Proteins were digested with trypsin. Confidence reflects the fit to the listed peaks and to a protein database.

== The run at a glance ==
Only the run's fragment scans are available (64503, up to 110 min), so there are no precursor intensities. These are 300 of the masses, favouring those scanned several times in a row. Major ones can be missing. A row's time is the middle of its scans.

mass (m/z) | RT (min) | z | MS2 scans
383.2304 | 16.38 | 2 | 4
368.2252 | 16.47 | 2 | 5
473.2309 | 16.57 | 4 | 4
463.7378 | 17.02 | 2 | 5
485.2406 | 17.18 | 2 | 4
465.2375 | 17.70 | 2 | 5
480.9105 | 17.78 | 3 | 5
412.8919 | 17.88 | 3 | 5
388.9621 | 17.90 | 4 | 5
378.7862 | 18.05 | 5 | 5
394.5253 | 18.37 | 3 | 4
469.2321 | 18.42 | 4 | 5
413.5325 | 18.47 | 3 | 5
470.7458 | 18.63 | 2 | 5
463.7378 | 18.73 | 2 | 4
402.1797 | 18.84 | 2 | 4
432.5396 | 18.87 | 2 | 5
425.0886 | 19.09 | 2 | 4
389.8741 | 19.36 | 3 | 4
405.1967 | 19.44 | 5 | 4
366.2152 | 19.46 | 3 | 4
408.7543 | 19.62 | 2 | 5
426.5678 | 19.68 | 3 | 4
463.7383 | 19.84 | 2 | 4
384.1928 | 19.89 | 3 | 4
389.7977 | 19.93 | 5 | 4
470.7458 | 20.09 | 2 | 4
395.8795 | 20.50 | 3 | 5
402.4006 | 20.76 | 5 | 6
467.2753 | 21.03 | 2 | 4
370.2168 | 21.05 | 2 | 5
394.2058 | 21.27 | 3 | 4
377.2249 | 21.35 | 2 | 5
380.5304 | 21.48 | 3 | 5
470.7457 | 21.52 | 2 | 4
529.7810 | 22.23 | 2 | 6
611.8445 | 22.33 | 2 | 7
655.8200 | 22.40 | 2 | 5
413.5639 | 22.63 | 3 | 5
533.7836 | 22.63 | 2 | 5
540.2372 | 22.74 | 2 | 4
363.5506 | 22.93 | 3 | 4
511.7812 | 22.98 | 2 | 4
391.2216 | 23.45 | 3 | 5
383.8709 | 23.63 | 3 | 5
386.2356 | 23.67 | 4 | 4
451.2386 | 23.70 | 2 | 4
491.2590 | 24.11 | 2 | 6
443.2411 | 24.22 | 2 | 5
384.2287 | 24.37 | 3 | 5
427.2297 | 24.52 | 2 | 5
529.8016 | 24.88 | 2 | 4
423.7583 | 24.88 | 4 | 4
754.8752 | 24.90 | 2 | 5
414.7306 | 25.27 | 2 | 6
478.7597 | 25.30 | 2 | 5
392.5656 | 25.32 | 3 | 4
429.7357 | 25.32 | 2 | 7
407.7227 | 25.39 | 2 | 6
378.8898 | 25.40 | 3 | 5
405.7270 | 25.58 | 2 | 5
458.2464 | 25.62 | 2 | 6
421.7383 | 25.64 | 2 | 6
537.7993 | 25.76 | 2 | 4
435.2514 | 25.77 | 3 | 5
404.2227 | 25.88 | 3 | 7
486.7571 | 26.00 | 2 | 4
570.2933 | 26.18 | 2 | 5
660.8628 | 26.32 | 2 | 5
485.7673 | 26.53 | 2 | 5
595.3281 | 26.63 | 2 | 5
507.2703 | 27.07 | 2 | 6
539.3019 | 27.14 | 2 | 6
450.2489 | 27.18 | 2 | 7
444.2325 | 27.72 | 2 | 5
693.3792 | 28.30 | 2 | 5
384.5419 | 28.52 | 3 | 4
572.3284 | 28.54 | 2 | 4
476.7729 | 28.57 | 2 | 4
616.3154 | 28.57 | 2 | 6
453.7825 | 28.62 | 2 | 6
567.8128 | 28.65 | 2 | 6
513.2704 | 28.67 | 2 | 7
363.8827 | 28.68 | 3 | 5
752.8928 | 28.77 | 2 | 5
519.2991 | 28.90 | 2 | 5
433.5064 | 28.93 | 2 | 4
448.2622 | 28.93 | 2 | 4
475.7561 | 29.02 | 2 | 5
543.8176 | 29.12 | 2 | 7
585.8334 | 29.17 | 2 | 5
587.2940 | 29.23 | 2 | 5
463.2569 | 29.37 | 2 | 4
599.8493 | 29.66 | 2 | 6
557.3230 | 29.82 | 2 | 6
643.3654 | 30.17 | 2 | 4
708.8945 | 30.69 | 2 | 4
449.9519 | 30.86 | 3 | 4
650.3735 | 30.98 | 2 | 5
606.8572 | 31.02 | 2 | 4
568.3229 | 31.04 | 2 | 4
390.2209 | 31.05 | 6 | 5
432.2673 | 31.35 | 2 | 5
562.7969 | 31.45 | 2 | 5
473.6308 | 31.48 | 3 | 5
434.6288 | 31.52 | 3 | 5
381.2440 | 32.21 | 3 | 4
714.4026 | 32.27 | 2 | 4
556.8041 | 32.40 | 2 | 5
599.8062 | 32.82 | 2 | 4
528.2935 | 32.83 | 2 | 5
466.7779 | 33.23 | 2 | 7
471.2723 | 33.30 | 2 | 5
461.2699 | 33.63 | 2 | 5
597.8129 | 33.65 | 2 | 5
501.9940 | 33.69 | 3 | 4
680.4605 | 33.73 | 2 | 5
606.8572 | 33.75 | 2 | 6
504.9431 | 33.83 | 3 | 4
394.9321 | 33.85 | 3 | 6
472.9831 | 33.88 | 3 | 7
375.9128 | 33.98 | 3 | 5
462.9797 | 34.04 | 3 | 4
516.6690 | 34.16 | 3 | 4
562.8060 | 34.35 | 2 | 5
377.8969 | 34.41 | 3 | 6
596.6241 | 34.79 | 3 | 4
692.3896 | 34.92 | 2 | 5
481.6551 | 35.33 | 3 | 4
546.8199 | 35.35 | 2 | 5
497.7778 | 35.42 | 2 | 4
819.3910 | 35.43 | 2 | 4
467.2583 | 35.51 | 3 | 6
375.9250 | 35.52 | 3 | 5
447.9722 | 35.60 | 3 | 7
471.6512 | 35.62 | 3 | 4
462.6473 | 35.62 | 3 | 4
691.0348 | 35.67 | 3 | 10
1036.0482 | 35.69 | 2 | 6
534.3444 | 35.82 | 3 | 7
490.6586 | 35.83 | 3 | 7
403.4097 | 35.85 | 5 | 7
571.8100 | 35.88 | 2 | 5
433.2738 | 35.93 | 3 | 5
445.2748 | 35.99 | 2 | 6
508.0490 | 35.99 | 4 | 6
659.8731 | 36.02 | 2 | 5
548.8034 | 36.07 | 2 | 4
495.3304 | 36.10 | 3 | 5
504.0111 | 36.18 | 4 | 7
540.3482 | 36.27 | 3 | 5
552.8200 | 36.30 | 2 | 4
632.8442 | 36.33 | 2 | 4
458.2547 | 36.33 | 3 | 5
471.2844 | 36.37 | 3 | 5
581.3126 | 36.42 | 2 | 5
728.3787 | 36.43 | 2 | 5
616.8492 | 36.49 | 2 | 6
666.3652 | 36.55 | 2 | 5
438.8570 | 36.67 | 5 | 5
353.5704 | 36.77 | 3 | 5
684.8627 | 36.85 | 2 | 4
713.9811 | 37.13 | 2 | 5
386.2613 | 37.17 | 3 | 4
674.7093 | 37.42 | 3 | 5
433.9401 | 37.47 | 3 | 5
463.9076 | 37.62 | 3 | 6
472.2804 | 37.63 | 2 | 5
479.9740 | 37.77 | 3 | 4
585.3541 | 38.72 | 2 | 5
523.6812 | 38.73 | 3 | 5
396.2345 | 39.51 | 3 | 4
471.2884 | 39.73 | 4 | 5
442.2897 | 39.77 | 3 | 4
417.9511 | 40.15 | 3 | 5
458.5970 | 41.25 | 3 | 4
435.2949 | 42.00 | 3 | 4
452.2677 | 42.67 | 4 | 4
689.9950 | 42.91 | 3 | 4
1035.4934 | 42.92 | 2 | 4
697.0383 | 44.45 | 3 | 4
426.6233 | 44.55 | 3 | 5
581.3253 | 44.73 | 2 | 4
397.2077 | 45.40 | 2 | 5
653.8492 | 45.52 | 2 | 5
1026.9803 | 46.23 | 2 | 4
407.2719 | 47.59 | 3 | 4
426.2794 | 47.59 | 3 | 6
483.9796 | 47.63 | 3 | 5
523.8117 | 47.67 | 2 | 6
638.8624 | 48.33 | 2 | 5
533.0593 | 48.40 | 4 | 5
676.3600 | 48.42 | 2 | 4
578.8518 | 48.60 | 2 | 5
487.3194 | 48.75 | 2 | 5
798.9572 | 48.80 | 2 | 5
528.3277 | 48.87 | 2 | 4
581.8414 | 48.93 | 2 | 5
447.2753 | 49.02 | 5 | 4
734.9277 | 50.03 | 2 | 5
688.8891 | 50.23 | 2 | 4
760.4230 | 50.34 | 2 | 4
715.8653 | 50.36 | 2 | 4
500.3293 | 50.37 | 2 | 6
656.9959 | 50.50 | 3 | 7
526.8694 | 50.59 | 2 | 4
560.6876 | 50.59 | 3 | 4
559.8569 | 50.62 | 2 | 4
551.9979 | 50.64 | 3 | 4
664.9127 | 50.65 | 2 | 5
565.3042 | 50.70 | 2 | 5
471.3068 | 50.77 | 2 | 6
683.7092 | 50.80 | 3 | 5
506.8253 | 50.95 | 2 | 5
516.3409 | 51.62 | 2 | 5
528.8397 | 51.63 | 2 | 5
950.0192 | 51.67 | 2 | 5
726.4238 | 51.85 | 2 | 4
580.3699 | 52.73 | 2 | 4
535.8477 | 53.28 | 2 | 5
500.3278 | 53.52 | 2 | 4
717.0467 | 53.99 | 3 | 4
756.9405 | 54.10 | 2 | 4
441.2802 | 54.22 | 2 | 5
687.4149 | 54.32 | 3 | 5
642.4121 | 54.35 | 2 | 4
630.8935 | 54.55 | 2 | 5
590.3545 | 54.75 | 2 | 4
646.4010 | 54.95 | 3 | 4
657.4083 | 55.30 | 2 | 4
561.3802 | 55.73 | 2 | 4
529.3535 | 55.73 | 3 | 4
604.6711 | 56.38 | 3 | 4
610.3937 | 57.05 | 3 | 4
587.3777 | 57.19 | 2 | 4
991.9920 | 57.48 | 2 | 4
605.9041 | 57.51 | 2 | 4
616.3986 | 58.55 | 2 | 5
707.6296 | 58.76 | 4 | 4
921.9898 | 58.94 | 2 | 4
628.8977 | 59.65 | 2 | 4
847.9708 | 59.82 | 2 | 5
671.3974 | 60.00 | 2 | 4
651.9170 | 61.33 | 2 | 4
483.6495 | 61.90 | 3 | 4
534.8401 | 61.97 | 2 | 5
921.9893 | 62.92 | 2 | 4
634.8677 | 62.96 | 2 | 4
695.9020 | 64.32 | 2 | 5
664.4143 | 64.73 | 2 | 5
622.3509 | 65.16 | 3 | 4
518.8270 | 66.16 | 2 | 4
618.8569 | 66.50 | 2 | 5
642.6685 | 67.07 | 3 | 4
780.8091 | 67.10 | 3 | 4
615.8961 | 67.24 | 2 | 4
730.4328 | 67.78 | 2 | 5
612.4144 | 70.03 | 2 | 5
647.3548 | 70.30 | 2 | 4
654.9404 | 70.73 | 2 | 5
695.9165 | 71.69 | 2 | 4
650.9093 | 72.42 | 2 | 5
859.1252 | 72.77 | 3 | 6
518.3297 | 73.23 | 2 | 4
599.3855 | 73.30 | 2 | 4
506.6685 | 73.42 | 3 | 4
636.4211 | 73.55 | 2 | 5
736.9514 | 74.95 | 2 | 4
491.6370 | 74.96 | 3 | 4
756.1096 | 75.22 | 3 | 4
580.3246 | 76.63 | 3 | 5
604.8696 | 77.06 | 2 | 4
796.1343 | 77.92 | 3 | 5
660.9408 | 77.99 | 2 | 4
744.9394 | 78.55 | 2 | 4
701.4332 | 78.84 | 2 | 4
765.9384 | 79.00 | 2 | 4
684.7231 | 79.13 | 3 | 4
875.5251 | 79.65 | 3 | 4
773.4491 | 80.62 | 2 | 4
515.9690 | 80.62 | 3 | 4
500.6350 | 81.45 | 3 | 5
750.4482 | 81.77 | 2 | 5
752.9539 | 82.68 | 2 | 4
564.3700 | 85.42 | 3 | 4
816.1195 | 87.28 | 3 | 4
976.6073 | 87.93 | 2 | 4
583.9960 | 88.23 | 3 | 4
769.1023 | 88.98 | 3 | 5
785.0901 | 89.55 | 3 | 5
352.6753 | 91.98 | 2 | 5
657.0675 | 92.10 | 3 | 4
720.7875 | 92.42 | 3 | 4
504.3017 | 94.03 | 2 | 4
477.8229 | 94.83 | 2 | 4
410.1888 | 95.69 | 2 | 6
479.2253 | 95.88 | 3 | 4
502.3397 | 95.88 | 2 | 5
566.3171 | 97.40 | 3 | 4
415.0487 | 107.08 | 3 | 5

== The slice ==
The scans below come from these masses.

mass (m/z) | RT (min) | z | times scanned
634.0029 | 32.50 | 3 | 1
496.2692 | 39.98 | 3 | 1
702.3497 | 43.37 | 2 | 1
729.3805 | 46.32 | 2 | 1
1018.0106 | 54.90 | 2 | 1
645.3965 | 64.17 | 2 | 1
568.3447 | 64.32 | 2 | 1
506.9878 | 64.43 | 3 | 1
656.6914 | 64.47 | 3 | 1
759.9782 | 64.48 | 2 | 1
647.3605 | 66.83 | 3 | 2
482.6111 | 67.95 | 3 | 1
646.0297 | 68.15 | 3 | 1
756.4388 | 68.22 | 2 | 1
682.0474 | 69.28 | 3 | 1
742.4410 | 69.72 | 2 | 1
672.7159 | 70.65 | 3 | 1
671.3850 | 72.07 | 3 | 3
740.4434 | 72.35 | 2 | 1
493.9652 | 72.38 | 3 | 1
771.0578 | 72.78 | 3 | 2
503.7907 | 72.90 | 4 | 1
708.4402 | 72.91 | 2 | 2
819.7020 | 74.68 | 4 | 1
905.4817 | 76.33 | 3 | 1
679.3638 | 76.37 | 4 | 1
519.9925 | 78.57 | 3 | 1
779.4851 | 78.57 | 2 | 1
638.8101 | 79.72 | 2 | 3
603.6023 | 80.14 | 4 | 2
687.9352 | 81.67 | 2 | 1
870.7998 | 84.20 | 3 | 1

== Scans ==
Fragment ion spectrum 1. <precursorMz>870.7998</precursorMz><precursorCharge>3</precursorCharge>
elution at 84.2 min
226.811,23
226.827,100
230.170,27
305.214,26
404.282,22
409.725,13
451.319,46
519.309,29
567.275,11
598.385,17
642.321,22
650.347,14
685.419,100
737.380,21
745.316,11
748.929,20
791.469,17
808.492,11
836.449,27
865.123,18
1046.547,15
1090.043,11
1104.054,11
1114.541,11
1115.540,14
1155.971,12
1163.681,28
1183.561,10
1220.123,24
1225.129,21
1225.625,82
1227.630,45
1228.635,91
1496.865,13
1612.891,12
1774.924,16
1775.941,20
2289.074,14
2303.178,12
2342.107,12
Proposed peptide: (+304.21)-VDMSVYDSFVNQISNRK(+304.21)
Conf.: 99%
Labelled peaks:
- 451.319: y_1
- 519.309: b_2
- 1163.681: y_7
- 836.449: b_5
- 305.214: cleaved tag
- 404.282: b_1
- 737.380: b_4
- 748.929: y_10++
- 1775.941: y_12 M+1
- 865.123: p-NH3+++
- 791.469: y_4-NH3
- 1774.924: y_12
- 1046.547: y_15++
- 650.347: b_3
- 1115.540: b_7 M+1
- 808.492: y_4
- 1104.054: y_16++
- 1114.541: b_7
- 1183.561: b_8-H2O

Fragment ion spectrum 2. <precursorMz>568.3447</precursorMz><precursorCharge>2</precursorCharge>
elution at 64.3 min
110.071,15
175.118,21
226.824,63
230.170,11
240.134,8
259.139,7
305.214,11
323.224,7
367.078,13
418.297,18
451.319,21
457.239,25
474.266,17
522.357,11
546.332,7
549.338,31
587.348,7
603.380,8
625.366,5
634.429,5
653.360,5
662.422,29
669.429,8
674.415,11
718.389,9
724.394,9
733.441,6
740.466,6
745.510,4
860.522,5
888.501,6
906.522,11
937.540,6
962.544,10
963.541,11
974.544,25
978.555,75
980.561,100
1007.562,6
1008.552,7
Proposed peptide: (+304.21)-LMLPTTR
Conf.: 99%
Labelled peaks:
- 549.338: b_2
- 662.422: b_3
- 457.239: y_4-NH3
- 175.118: y_1
- 418.297: b_1
- 474.266: y_4
- 305.214: cleaved tag
- 718.389: y_6
- 587.348: y_5
- 259.139: y_2-NH3
- 860.522: b_5
- 634.429: a_3

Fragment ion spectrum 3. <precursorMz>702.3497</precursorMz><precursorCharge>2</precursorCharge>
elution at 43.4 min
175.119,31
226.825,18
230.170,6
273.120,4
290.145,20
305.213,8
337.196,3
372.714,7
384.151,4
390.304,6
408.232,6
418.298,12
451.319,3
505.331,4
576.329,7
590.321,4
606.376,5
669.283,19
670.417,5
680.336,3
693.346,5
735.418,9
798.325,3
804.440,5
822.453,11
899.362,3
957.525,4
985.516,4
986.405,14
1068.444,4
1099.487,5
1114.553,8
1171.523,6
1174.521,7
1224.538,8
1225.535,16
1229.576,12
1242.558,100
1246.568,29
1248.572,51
Proposed peptide: (+304.21)-LSTESYEDR
Conf.: 99%
Labelled peaks:
- 175.119: y_1
- 290.145: y_2
- 669.283: y_5
- 986.405: y_8
- 1229.576: b_8
- 418.298: b_1
- 822.453: b_5
- 735.418: b_4
- 305.213: cleaved tag
- 1114.553: b_7
- 390.304: a_1
- 693.346: p-H2O++
- 606.376: b_3
- 804.440: b_5-H2O
- 505.331: b_2
- 985.516: b_6
- 273.120: y_2-NH3
- 957.525: a_6
- 798.325: y_6

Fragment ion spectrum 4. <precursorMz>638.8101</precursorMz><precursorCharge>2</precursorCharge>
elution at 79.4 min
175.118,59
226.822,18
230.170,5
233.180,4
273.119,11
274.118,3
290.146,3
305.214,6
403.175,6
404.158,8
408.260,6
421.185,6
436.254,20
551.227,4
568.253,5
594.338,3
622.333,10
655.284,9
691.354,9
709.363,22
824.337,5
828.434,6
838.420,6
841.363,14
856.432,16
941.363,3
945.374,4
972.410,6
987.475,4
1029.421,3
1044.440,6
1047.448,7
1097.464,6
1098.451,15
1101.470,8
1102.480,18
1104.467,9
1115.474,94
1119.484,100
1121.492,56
Proposed peptide: (+304.21)-MWSFMDR
Conf.: 99%
Labelled peaks:
- 175.118: y_1
- 709.363: b_3
- 436.254: b_1
- 856.432: b_4
- 841.363: y_6
- 273.119: y_2-NH3
- 622.333: b_2
- 655.284: y_5
- 691.354: b_3-H2O
- 404.158: y_3-NH3
- 408.260: a_1
- 828.434: a_4
- 421.185: y_3
- 305.214: cleaved tag
- 403.175: y_3-H2O
- 838.420: b_4-H2O
- 568.253: y_4
- 824.337: y_6-NH3
- 551.227: y_4-NH3
- 987.475: b_5
- 290.146: y_2
- 594.338: a_2
- 274.118: internal WS

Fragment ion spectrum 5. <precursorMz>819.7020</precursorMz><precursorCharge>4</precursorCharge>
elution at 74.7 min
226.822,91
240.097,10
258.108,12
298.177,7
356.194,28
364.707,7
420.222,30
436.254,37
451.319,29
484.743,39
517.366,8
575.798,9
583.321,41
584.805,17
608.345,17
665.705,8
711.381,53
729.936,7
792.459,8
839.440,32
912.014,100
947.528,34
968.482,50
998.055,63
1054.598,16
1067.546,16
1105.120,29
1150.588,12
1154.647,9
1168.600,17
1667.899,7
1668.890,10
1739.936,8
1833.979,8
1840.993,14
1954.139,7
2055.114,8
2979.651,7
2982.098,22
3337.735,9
Proposed peptide: (+304.21)-MFQQEVTITAPN(-17.03)GLHTRPAAQFVK(+304.21)
Conf.: 60%
Other candidates: (+304.21)-MFQQEVTITAPNGLHTRPAAQ(-17.03)FVK(+304.21), probability 10%
Localization is not certain.
Labelled peaks under the best match:
- 912.014: y_14++
- 998.055: y_16++
- 711.381: b_3
- 968.482: b_5
- 583.321: b_2
- 436.254: b_1
- 947.528: y_15++
- 839.440: b_4
- 1105.120: y_18++
- 451.319: y_1
- 608.345: y_14+++
- 1168.600: b_7
- 1054.598: y_17++
- 1067.546: b_6
- 258.108: internal QE
- 1150.588: b_7-H2O
- 240.097: internal QE-H2O
- 1154.647: y_19++
- 665.705: y_16+++

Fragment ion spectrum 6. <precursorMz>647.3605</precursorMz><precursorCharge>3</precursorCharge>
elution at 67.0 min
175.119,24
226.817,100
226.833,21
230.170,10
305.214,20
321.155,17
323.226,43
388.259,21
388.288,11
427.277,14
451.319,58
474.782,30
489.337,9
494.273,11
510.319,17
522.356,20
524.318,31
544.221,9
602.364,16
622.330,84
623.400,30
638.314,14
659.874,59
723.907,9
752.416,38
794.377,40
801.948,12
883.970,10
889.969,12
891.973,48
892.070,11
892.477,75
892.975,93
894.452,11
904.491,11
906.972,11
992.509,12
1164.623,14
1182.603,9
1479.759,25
Proposed peptide: (+304.21)-RPLSW(+3.99)VVGDQGVYR
Conf.: 90%
Labelled peaks:
- 622.330: y_5
- 659.874: b_9++
- 794.377: y_7
- 752.416: b_11++
- 524.318: b_6++
- 474.782: b_5++
- 1479.759: y_13
- 175.119: y_1
- 305.214: cleaved tag
- 321.155: y_2-NH3
- 602.364: b_8++
- 992.509: y_9
- 801.948: b_12++
- 494.273: y_4
- 1182.603: y_10
- 723.907: b_10++

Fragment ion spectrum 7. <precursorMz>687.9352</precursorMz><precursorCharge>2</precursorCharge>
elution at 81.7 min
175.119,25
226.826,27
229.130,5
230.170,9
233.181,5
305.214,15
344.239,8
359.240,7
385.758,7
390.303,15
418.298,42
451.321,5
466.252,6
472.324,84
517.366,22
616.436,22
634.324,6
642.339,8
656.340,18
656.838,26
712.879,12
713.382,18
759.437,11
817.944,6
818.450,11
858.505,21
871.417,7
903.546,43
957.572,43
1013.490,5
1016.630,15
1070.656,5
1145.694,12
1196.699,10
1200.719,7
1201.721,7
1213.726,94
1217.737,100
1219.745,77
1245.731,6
Proposed peptide: (+304.21)-IVVATDLLAR
Conf.: 99%
Labelled peaks:
- 472.324: y_4
- 957.572: y_9
- 903.546: b_6
- 418.298: b_1
- 175.119: y_1
- 517.366: b_2
- 616.436: b_3
- 858.505: y_8
- 390.303: a_1
- 1016.630: b_7
- 305.214: cleaved tag
- 759.437: y_7
- 359.240: y_3
- 229.130: y_2-NH3

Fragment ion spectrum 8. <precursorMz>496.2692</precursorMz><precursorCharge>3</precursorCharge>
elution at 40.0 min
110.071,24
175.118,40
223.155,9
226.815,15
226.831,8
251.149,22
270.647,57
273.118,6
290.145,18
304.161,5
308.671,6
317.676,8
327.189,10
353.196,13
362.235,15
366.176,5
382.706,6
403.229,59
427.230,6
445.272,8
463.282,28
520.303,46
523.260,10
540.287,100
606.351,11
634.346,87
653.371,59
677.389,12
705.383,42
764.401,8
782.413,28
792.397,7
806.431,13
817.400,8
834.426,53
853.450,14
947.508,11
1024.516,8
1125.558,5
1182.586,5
Proposed peptide: (+304.21)-GTGNAEIHLDR
Conf.: 99%
Labelled peaks:
- 540.287: y_4
- 634.346: b_4
- 403.229: y_3
- 653.371: y_5
- 270.647: y_4++
- 834.426: b_6
- 520.303: b_3
- 705.383: b_5
- 175.118: y_1
- 463.282: b_2
- 782.413: y_6
- 110.071: H immonium
- 251.149: internal IH
- 290.145: y_2
- 362.235: b_1
- 853.450: y_7
- 806.431: a_6
- 677.389: a_5
- 606.351: a_4
- 947.508: b_7
- 327.189: y_5++
- 523.260: y_4-NH3
- 223.155: internal IH-CO
- 817.400: b_6-NH3
- 764.401: y_6-H2O
- 1024.516: y_9
- 445.272: b_2-H2O
- 382.706: y_6-H2O++
- 427.230: y_7++
- 273.118: y_2-NH3
- 366.176: internal HLD
- 1125.558: y_10

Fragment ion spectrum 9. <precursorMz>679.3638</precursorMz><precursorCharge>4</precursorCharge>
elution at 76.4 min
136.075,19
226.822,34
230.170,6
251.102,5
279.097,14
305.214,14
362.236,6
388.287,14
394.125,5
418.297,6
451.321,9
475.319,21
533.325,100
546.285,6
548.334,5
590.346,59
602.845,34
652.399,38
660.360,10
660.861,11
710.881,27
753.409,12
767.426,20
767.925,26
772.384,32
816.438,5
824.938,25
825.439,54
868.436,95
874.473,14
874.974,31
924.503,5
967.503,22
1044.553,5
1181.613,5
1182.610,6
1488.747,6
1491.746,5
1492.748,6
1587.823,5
Proposed peptide: (+304.21)-GIDYDVVDLTDK(+304.21)PEEIER
Conf.: 99%
Labelled peaks:
- 868.436: b_5
- 590.346: b_3
- 602.845: y_7++
- 772.384: y_6
- 710.881: y_9++
- 767.925: y_10++ M+1
- 824.938: y_11++
- 967.503: b_6
- 475.319: b_2
- 767.426: y_10++
- 136.075: Y immonium
- 279.097: internal DY
- 874.473: y_12++
- 305.214: cleaved tag
- 753.409: b_4
- 660.861: y_8++ M+1
- 660.360: y_8++
- 546.285: y_4
- 362.236: b_1
- 1492.748: b_11-H2O
- 251.102: internal DY-CO
- 394.125: internal DYD
- 548.334: internal DK(+304.21)

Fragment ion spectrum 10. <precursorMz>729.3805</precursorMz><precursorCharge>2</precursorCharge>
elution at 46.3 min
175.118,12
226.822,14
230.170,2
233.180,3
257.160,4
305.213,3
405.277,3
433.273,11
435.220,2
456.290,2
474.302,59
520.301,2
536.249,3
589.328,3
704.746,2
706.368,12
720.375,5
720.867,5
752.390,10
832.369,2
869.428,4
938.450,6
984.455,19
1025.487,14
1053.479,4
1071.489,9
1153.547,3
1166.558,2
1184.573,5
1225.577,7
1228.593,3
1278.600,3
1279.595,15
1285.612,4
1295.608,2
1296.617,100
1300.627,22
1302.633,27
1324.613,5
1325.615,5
Proposed peptide: (+304.21)-QSGEYDSIVR
Conf.: 99%
Labelled peaks:
- 474.302: y_4
- 984.455: b_6
- 1025.487: y_9
- 706.368: b_4
- 175.118: y_1
- 433.273: b_1
- 752.390: y_6
- 1071.489: b_7
- 938.450: y_8
- 1184.573: b_8
- 720.867: p-NH3++
- 720.375: p-H2O++
- 869.428: b_5
- 1053.479: b_7-H2O
- 257.160: y_2-NH3
- 405.277: a_1
- 589.328: y_5
- 305.213: cleaved tag
- 1166.558: b_8-H2O
- 520.301: b_2
- 456.290: y_4-H2O

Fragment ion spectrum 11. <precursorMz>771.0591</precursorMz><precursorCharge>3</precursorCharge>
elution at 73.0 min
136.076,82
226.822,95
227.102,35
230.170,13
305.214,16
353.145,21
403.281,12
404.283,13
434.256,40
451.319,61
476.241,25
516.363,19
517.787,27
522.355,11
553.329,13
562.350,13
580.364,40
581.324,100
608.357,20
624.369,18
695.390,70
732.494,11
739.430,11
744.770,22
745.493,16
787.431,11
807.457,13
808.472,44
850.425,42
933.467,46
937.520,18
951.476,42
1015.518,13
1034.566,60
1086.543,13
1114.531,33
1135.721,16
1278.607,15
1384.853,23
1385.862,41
Proposed peptide: (+304.21)-EFPGDTYYPEIDEK(+304.21)
Conf.: 99%
Labelled peaks:
- 581.324: b_2
- 136.076: Y immonium
- 695.390: y_3
- 451.319: y_1
- 1034.566: y_6
- 933.467: b_6-H2O
- 808.472: y_4
- 951.476: b_6
- 850.425: b_5
- 580.364: y_2
- 434.256: b_1
- 227.102: internal PE
- 1114.531: b_7
- 517.787: y_6++
- 937.520: y_5
- 305.214: cleaved tag
- 553.329: a_2
- 562.350: y_2-H2O
- 1086.543: a_7

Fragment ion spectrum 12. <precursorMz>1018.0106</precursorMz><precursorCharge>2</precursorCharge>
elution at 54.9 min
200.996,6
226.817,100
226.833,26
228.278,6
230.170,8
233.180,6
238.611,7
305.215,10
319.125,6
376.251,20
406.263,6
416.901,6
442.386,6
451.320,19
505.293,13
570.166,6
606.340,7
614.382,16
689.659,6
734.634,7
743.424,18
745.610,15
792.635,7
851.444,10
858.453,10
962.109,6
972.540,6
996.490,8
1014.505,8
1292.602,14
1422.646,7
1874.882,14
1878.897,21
Proposed peptide: (+304.21)-AETGTSYYDEYK(+304.21)
Conf.: 99%
Labelled peaks:
- 376.251: b_1
- 451.320: y_1
- 743.424: y_3
- 614.382: y_2
- 1292.602: b_9
- 505.293: b_2
- 858.453: y_4
- 305.215: cleaved tag
- 851.444: b_6
- 1014.505: b_7
- 996.490: b_7-H2O
- 606.340: b_3

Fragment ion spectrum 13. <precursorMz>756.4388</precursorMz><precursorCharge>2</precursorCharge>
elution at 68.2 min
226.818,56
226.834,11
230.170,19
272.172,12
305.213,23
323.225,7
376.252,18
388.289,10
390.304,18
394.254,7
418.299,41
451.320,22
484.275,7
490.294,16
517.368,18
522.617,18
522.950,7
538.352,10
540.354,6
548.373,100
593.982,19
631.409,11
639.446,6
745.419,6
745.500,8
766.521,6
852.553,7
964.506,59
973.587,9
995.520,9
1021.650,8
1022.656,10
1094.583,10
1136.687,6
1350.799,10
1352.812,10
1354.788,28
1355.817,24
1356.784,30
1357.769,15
Proposed peptide: (+304.21)-LVNW(+31.99)DPK(+304.21)
Conf.: 90%
Labelled peaks:
- 548.373: y_2
- 964.506: b_5
- 418.299: b_1
- 305.213: cleaved tag
- 451.320: y_1
- 517.368: b_2
- 390.304: a_1
- 631.409: b_3
- 1094.583: y_6
- 995.520: y_5

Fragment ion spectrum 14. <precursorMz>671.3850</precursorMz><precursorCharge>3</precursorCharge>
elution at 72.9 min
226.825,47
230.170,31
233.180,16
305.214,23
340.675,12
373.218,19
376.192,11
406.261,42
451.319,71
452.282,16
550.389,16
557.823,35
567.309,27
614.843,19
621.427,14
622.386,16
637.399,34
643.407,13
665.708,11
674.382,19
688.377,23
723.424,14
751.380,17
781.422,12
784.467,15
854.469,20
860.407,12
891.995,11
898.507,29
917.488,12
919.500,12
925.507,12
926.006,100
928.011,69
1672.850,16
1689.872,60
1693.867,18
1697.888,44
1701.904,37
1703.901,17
Proposed peptide: (+304.21)-FDK(+304.21)DNFWK(+304.21)
Conf.: 99%
Labelled peaks:
- 451.319: y_1
- 557.823: b_4++
- 637.399: y_2
- 898.507: y_4
- 567.309: b_2
- 688.377: b_6++
- 305.214: cleaved tag
- 614.843: b_5++
- 452.282: b_1
- 784.467: y_3
- 723.424: y_6++
- 781.422: b_7++
- 665.708: p-NH3+++

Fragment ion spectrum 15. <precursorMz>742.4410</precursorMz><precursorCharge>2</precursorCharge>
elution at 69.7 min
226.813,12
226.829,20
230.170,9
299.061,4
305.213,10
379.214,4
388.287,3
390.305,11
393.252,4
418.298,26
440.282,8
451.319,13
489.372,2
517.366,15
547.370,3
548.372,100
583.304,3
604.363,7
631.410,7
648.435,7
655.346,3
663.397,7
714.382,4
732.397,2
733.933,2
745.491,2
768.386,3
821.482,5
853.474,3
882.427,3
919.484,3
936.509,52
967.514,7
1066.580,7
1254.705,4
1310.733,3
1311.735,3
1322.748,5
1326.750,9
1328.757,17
Against scan 13, the neutral mass is about 28.00 Da lighter. Shared peaks include scan 13's b_1, b_2, b_3, y_1 and y_2. Moved by the same mass: scan 13's b_5 to 936.509, y_5 to 967.514, y_6 to 1066.580.
Proposed peptide: (+304.21)-LVNW(+3.99)DPK(+304.21)
Conf.: 90%
Labelled peaks:
- 548.372: y_2
- 936.509: b_5
- 418.298: b_1
- 517.366: b_2
- 451.319: y_1
- 390.305: a_1
- 305.213: cleaved tag
- 967.514: y_5
- 631.410: b_3
- 1066.580: y_6
- 663.397: y_3
- 821.482: b_4
- 853.474: y_4
- 919.484: b_5-NH3
- 733.933: p-NH3++
- 489.372: a_2

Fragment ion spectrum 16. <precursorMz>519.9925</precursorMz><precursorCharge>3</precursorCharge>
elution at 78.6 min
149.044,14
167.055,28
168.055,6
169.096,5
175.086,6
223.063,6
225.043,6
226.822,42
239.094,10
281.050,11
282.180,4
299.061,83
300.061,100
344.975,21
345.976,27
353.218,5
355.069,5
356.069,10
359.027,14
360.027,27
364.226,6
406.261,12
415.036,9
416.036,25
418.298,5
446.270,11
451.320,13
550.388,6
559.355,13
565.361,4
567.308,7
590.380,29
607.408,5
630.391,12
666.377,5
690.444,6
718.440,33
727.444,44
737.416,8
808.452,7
Proposed peptide: (+304.21)-TLAQLPALAVTR
Conf.: 99%
Labelled peaks:
- 727.444: y_7
- 718.440: b_4
- 590.380: b_3
- 559.355: y_5
- 406.261: b_1
- 630.391: y_6
- 446.270: y_4
- 690.444: a_4
- 364.226: y_7++
- 353.218: internal PALA
- 282.180: internal LPA

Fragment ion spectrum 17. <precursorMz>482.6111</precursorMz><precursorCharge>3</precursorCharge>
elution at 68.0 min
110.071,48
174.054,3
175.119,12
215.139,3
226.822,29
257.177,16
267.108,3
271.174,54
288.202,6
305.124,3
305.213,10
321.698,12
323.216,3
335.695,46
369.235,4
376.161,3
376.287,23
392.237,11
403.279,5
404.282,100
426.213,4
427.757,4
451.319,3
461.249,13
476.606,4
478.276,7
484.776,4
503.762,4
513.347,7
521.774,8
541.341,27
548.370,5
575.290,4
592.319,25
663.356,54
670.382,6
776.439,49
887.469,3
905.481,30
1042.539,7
Proposed peptide: none found

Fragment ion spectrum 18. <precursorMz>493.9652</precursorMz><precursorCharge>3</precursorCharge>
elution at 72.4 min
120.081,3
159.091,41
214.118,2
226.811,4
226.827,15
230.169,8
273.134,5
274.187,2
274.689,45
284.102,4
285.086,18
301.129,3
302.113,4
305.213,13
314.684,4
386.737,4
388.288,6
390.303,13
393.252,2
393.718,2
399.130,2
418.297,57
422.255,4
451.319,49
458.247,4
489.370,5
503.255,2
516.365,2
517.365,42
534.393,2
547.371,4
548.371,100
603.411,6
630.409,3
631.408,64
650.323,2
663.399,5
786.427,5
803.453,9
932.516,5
Relative to scan 15, the neutral mass is about 3.99 Da lighter. Recurring here: scan 15's b_1, b_2, b_3, y_1, y_2 and y_3. Shifted by that mass: that scan's b_5 to 932.516.
Proposed peptide: (+304.21)-LVNWDPK(+304.21)
Conf.: 99%
Labelled peaks:
- 548.371: y_2
- 631.408: b_3
- 418.297: b_1
- 451.319: y_1
- 274.689: y_2++
- 517.365: b_2
- 159.091: W immonium
- 390.303: a_1
- 305.213: cleaved tag
- 603.411: a_3
- 663.399: y_3
- 932.516: b_5
- 489.370: a_2
- 273.134: internal NW-CO
- 302.113: internal WD
- 301.129: internal NW
- 214.118: internal VN

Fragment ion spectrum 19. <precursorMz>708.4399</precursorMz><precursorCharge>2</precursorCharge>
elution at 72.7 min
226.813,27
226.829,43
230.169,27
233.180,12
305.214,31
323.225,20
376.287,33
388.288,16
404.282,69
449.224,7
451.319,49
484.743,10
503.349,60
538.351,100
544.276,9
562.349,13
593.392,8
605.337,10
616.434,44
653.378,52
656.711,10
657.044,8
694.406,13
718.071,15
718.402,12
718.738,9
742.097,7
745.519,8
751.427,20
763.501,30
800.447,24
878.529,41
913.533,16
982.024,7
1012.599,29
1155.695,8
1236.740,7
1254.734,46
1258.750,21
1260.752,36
Proposed peptide: (+304.21)-VVLFN(+0.98)SK(+304.21)
Conf.: 99%
Labelled peaks:
- 538.351: y_2
- 404.282: b_1
- 503.349: b_2
- 653.378: y_3
- 451.319: y_1
- 616.434: b_3
- 878.529: b_5
- 376.287: a_1
- 305.214: cleaved tag
- 763.501: b_4
- 1012.599: y_6
- 800.447: y_4
- 913.533: y_5

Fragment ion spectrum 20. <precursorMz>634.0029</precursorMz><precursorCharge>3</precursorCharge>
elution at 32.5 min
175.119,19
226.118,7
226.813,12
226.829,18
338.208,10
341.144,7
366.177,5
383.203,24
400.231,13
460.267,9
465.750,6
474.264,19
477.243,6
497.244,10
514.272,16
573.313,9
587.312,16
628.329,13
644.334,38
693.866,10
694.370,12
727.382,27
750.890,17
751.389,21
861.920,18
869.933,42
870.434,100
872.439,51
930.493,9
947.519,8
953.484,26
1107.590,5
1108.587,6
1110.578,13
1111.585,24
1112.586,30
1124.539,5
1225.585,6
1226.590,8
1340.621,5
Proposed peptide: (+304.21)-VRDTGNPENVNPQR
Conf.: 99%
Labelled peaks:
- 644.334: b_9++
- 727.382: y_6
- 953.484: y_8
- 383.203: y_3-NH3
- 751.389: b_11++ M+1
- 474.264: b_6++
- 175.119: y_1
- 750.890: b_11++
- 514.272: y_4
- 587.312: b_8++
- 400.231: y_3
- 628.329: p-NH3+++
- 694.370: b_10++ M+1
- 693.866: b_10++
- 338.208: b_3++
- 497.244: y_4-NH3
- 930.493: b_6-NH3
- 947.519: b_6
- 1226.590: y_11 M+1
- 226.118: internal PQ
- 341.144: internal NPE
- 465.750: b_6-NH3++
- 1225.585: y_11
- 477.243: y_8++
- 1340.621: y_12
- 1124.539: y_10

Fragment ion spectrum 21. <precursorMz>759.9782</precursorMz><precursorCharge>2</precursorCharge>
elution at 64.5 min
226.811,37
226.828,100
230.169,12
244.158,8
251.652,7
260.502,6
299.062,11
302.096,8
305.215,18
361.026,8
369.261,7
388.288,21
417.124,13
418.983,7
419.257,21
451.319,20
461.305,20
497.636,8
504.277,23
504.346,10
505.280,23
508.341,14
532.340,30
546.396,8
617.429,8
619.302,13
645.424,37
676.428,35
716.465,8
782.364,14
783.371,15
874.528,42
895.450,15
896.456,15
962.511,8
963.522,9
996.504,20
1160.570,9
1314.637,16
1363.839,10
Proposed peptide: (+304.21)-NLLPTPAGK(+304.21)
Conf.: 98%
Labelled peaks:
- 874.528: y_6
- 645.424: b_3
- 676.428: y_4
- 532.340: b_2
- 419.257: b_1
- 451.319: y_1
- 305.215: cleaved tag
- 508.341: y_2
- 504.346: a_2
- 617.429: a_3

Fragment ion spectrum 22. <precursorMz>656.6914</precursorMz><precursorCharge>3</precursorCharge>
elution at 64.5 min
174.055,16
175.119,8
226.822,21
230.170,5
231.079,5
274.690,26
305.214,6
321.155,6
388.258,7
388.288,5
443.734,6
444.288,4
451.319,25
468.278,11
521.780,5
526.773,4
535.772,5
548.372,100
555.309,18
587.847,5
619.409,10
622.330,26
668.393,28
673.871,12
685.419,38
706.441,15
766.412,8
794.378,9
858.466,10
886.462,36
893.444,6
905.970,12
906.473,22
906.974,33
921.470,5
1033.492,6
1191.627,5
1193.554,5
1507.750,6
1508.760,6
Proposed peptide: (+304.21)-RPLSW(+31.99)VVGDQGVYR
Conf.: 40%
Labelled peaks:
- 622.330: y_5
- 673.871: b_9++
- 794.378: y_7
- 766.412: b_11++
- 175.119: y_1
- 321.155: y_2-NH3
- 1508.760: y_13 M+1
- 893.444: y_8
- 305.214: cleaved tag
- 1507.750: y_13
- 1193.554: y_10-NH3
- 587.847: b_7++

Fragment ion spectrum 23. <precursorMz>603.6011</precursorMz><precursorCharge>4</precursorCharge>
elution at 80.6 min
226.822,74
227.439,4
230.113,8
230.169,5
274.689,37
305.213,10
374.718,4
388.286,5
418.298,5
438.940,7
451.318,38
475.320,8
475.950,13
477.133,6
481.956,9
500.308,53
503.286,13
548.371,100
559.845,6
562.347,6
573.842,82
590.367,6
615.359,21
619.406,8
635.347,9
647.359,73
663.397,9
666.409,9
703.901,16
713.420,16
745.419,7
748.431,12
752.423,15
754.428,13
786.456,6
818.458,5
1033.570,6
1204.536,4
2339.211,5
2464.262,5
Proposed peptide: (+304.21)-K(+304.21)FDFM(+15.99)ITQLDPK(+304.21)
Conf.: 99%
Labelled peaks:
- 548.371: y_2
- 573.842: b_4++
- 647.359: b_5++
- 500.308: b_3++
- 451.318: y_1
- 274.689: y_2++
- 703.901: b_6++
- 754.428: b_7++
- 305.213: cleaved tag
- 663.397: y_3
- 230.113: internal TQ
- 745.419: b_7-H2O++
- 818.458: b_8++

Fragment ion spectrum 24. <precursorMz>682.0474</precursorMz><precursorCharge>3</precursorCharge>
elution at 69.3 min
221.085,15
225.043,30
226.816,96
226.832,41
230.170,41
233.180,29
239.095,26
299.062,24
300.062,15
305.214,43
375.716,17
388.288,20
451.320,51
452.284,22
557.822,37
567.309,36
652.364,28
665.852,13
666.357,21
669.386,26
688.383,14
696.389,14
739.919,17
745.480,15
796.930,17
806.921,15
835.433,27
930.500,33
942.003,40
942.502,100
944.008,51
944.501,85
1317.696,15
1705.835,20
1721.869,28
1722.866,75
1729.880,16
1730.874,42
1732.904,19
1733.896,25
Against scan 14, the neutral mass is about 31.99 Da heavier. Recurring here: scan 14's b_1, b_2, b_4++, b_6++ and y_1. Moved by the same mass: scan 14's y_2 to 669.386, y_4 to 930.500.
Proposed peptide: (+304.21)-FDK(+304.21)DNFW(+31.99)K(+304.21)
Conf.: 90%
Labelled peaks:
- 451.320: y_1
- 305.214: cleaved tag
- 557.822: b_4++
- 567.309: b_2
- 930.500: y_4
- 652.364: y_2-NH3
- 669.386: y_2
- 452.284: b_1
- 796.930: y_7++
- 688.383: b_6++

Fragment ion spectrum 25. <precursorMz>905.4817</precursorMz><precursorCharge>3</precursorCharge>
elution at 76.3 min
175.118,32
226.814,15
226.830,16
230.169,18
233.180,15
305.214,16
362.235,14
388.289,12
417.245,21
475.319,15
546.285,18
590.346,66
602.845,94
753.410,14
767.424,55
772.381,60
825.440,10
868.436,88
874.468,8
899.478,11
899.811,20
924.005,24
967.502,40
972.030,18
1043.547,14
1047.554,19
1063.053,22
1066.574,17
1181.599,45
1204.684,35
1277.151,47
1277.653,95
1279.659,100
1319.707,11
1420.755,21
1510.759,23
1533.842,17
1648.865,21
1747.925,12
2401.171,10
The same neutral mass as scan 9, in a different charge state and at about the same time. The peaks in common include that scan's b_4, b_5, b_6, y_4, y_6, y_7++, y_10++ and y_12++.
Proposed peptide: (+304.21)-GIDYDVVDLTDK(+304.21)PEEIER
Conf.: 99%
Labelled peaks:
- 602.845: y_7++
- 868.436: b_5
- 590.346: b_3
- 772.381: y_6
- 767.424: y_10++
- 1181.599: b_8
- 967.502: b_6
- 1204.684: y_7
- 175.118: y_1
- 924.005: y_13++
- 1510.759: b_11
- 1063.053: y_15++
- 1648.865: y_11
- 417.245: y_3
- 1420.755: y_9
- 899.811: p-NH3+++
- 546.285: y_4
- 972.030: b_12++
- 1533.842: y_10
- 1066.574: b_7
- 305.214: cleaved tag
- 475.319: b_2
- 753.410: b_4
- 362.235: b_1
- 1747.925: y_12
- 1319.707: y_8
- 899.478: p-H2O+++
- 874.468: y_12++

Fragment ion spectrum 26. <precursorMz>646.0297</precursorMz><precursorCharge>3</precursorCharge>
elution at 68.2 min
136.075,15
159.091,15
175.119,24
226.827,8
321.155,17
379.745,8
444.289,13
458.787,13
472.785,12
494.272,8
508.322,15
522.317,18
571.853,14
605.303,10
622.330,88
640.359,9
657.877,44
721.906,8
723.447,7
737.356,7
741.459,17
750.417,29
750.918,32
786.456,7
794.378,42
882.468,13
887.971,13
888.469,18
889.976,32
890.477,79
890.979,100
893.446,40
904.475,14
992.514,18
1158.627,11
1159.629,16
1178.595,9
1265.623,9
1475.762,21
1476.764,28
Compared with scan 6, this peptide measures about 3.99 Da lighter. Shared peaks include scan 6's y_1, y_4, y_5, y_7 and y_9. Moved by the same mass, divided by the ion's charge: that scan's b_5++ to 472.785, b_6++ to 522.317, b_9++ to 657.877, b_10++ to 721.906, b_11++ to 750.417.
Proposed peptide: (+304.21)-RPLSWVVGDQGVYR
Conf.: 99%
Labelled peaks:
- 622.330: y_5
- 657.877: b_9++
- 794.378: y_7
- 893.446: y_8
- 750.918: b_11++ M+1
- 750.417: b_11++
- 1476.764: y_13 M+1
- 175.119: y_1
- 1475.762: y_13
- 522.317: b_6++
- 992.514: y_9
- 321.155: y_2-NH3
- 741.459: b_4-NH3
- 159.091: W immonium
- 136.075: Y immonium
- 571.853: b_7++
- 472.785: b_5++
- 605.303: y_5-NH3
- 640.359: p-NH3+++
- 1265.623: y_11
- 1178.595: y_10
- 721.906: b_10++
- 494.272: y_4
- 379.745: b_4++
- 737.356: y_6

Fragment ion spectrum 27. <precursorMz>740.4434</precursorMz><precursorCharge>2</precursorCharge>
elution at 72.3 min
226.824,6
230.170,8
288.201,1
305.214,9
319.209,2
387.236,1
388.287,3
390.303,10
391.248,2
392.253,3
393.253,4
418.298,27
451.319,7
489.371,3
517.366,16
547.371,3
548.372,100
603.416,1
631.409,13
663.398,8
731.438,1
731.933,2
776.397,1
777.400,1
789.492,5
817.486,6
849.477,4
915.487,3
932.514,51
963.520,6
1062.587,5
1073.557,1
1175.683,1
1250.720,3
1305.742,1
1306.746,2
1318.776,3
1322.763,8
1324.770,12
Same neutral mass as scan 18, in a different charge state and at about the same time. The peaks in common include scan 18's b_1, b_2, b_3, b_5, y_1, y_2 and y_3.
Proposed peptide: (+304.21)-LVNWDPK(+304.21)
Conf.: 99%
Labelled peaks:
- 548.372: y_2
- 932.514: b_5
- 418.298: b_1
- 517.366: b_2
- 631.409: b_3
- 390.303: a_1
- 305.214: cleaved tag
- 663.398: y_3
- 451.319: y_1
- 817.486: b_4
- 963.520: y_5
- 1062.587: y_6
- 789.492: a_4
- 849.477: y_4
- 915.487: b_5-NH3
- 489.371: a_2
- 731.933: p-NH3++
- 731.438: p-H2O++
- 603.416: a_3

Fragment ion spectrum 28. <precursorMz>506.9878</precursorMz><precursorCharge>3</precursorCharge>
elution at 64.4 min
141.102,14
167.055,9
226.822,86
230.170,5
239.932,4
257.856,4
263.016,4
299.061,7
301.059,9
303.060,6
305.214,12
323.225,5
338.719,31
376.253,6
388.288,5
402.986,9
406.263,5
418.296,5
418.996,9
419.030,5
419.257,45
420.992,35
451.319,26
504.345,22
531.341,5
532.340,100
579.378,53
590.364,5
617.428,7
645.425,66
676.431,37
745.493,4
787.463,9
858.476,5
The same neutral mass as scan 21, at another charge and at about the same time. Shared peaks include that scan's b_1, b_2, b_3, y_1 and y_4.
Proposed peptide: (+304.21)-NLLPTPAGK(+304.21)
Conf.: 98%
Labelled peaks:
- 532.340: b_2
- 645.425: b_3
- 579.378: y_3
- 419.257: b_1
- 676.431: y_4
- 338.719: y_4++
- 451.319: y_1
- 504.345: a_2
- 305.214: cleaved tag
- 617.428: a_3

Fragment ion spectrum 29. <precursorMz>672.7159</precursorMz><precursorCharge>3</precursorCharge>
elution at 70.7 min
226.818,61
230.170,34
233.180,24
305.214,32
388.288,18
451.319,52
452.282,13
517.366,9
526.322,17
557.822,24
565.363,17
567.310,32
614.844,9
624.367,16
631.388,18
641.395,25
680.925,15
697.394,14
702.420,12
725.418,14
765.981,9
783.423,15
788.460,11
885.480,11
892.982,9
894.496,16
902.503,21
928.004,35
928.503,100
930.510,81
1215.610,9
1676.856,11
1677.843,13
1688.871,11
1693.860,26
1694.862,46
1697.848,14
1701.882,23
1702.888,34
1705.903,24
Compared with scan 14, this peptide measures about 3.99 Da heavier. The peaks in common include that scan's b_1, b_2, b_4++, b_5++ and y_1. Moved by the same mass, divided by the ion's charge: that scan's y_2 to 641.395, y_3 to 788.460, y_4 to 902.503, y_6++ to 725.418.
Proposed peptide: (+304.21)-FDK(+304.21)DNFW(+3.99)K(+304.21)
Conf.: 90%
Labelled peaks:
- 451.319: y_1
- 567.310: b_2
- 305.214: cleaved tag
- 641.395: y_2
- 557.822: b_4++
- 902.503: y_4
- 624.367: y_2-NH3
- 725.418: y_6++
- 452.282: b_1
- 885.480: y_4-NH3
- 788.460: y_3
- 614.844: b_5++

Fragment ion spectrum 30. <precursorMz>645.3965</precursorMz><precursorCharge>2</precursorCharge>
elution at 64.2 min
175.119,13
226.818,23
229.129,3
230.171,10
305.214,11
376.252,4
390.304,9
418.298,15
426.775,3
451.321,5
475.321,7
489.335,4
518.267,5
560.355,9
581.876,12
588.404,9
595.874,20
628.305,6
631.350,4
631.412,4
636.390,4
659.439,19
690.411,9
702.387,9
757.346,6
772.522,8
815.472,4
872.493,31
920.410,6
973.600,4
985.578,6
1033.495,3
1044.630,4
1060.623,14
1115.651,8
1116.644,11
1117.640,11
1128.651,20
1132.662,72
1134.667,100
Proposed peptide: (+304.21)-IGLALGSGAAR
Conf.: 99%
Labelled peaks:
- 872.493: y_10
- 659.439: b_4
- 418.298: b_1
- 175.119: y_1
- 305.214: cleaved tag
- 390.304: a_1
- 588.404: b_3
- 702.387: y_8
- 772.522: b_5
- 475.321: b_2
- 518.267: y_6
- 973.600: b_8
- 815.472: y_9
- 631.350: y_7
- 636.390: p-H2O++
- 1044.630: b_9
- 229.129: y_2-NH3

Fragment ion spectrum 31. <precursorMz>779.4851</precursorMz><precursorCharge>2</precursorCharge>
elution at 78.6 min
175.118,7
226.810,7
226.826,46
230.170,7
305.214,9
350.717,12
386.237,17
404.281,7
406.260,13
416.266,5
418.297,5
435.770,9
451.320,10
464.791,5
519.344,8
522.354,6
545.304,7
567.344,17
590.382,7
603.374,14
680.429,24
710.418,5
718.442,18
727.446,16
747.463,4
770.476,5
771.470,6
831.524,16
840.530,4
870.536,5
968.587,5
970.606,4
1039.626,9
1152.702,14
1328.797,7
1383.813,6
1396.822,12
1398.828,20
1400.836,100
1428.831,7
Same neutral mass as scan 16, at another charge and at about the same time. Shared peaks include that scan's b_1, b_3, b_4 and y_7.
Proposed peptide: (+304.21)-TLAQLPALAVTR
Conf.: 99%
Labelled peaks:
- 718.442: b_4
- 831.524: b_5
- 727.446: y_7
- 1152.702: y_11
- 406.260: b_1
- 305.214: cleaved tag
- 1039.626: y_10
- 519.344: b_2
- 175.118: y_1
- 590.382: b_3
- 770.476: p-H2O++
- 968.587: y_9
- 710.418: y_7-NH3
- 840.530: y_8

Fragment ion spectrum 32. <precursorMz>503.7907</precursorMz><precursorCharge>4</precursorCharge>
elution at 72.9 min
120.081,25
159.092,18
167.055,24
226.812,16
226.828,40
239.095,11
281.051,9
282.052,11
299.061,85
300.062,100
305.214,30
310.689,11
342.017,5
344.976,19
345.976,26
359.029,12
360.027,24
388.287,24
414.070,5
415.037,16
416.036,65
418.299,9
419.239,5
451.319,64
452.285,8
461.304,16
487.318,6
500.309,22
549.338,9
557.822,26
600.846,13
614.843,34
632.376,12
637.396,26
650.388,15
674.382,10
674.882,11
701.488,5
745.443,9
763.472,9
The same neutral mass as scan 14, in a different charge state and at about the same time. Recurring here: that scan's b_1, b_4++, b_5++, y_1 and y_2.
Proposed peptide: (+304.21)-FDK(+304.21)DNFWK(+304.21)
Conf.: 99%
Labelled peaks:
- 451.319: y_1
- 614.843: b_5++
- 305.214: cleaved tag
- 557.822: b_4++
- 637.396: y_2
- 120.081: F immonium
- 500.309: b_3++
- 159.092: W immonium
- 310.689: y_2-NH3++
- 452.285: b_1

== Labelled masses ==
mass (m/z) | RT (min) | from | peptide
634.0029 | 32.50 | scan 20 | (+304.21)-VRDTGNPENVNPQR
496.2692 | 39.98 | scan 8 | (+304.21)-GTGNAEIHLDR
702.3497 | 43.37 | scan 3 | (+304.21)-LSTESYEDR
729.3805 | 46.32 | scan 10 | (+304.21)-QSGEYDSIVR
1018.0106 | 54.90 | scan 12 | (+304.21)-AETGTSYYDEYK(+304.21)
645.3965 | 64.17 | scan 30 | (+304.21)-IGLALGSGAAR
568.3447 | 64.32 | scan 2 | (+304.21)-LMLPTTR
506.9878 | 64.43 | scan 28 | (+304.21)-NLLPTPAGK(+304.21)
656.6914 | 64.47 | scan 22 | (+304.21)-RPLSW(+31.99)VVGDQGVYR (only a guess)
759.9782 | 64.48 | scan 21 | (+304.21)-NLLPTPAGK(+304.21)
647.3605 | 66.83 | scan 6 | (+304.21)-RPLSW(+3.99)VVGDQGVYR
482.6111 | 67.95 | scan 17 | no label
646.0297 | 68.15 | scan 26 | (+304.21)-RPLSWVVGDQGVYR
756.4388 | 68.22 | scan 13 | (+304.21)-LVNW(+31.99)DPK(+304.21)
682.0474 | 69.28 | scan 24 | (+304.21)-FDK(+304.21)DNFW(+31.99)K(+304.21)
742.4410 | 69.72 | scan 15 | (+304.21)-LVNW(+3.99)DPK(+304.21)
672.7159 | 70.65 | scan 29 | (+304.21)-FDK(+304.21)DNFW(+3.99)K(+304.21)
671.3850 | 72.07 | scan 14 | (+304.21)-FDK(+304.21)DNFWK(+304.21)
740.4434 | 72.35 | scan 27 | (+304.21)-LVNWDPK(+304.21)
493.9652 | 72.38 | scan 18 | (+304.21)-LVNWDPK(+304.21)
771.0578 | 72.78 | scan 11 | (+304.21)-EFPGDTYYPEIDEK(+304.21)
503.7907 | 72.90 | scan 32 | (+304.21)-FDK(+304.21)DNFWK(+304.21)
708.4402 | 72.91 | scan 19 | (+304.21)-VVLFN(+0.98)SK(+304.21)
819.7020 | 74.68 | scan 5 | (+304.21)-MFQQEVTITAPN(-17.03)GLHTRPAAQFVK(+304.21) (uncertain)
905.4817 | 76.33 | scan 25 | (+304.21)-GIDYDVVDLTDK(+304.21)PEEIER
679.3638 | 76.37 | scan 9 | (+304.21)-GIDYDVVDLTDK(+304.21)PEEIER
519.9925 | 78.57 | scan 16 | (+304.21)-TLAQLPALAVTR
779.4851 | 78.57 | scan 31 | (+304.21)-TLAQLPALAVTR
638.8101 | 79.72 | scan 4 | (+304.21)-MWSFMDR
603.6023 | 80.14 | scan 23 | (+304.21)-K(+304.21)FDFM(+15.99)ITQLDPK(+304.21)
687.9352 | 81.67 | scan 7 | (+304.21)-IVVATDLLAR
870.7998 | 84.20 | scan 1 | (+304.21)-VDMSVYDSFVNQISNRK(+304.21)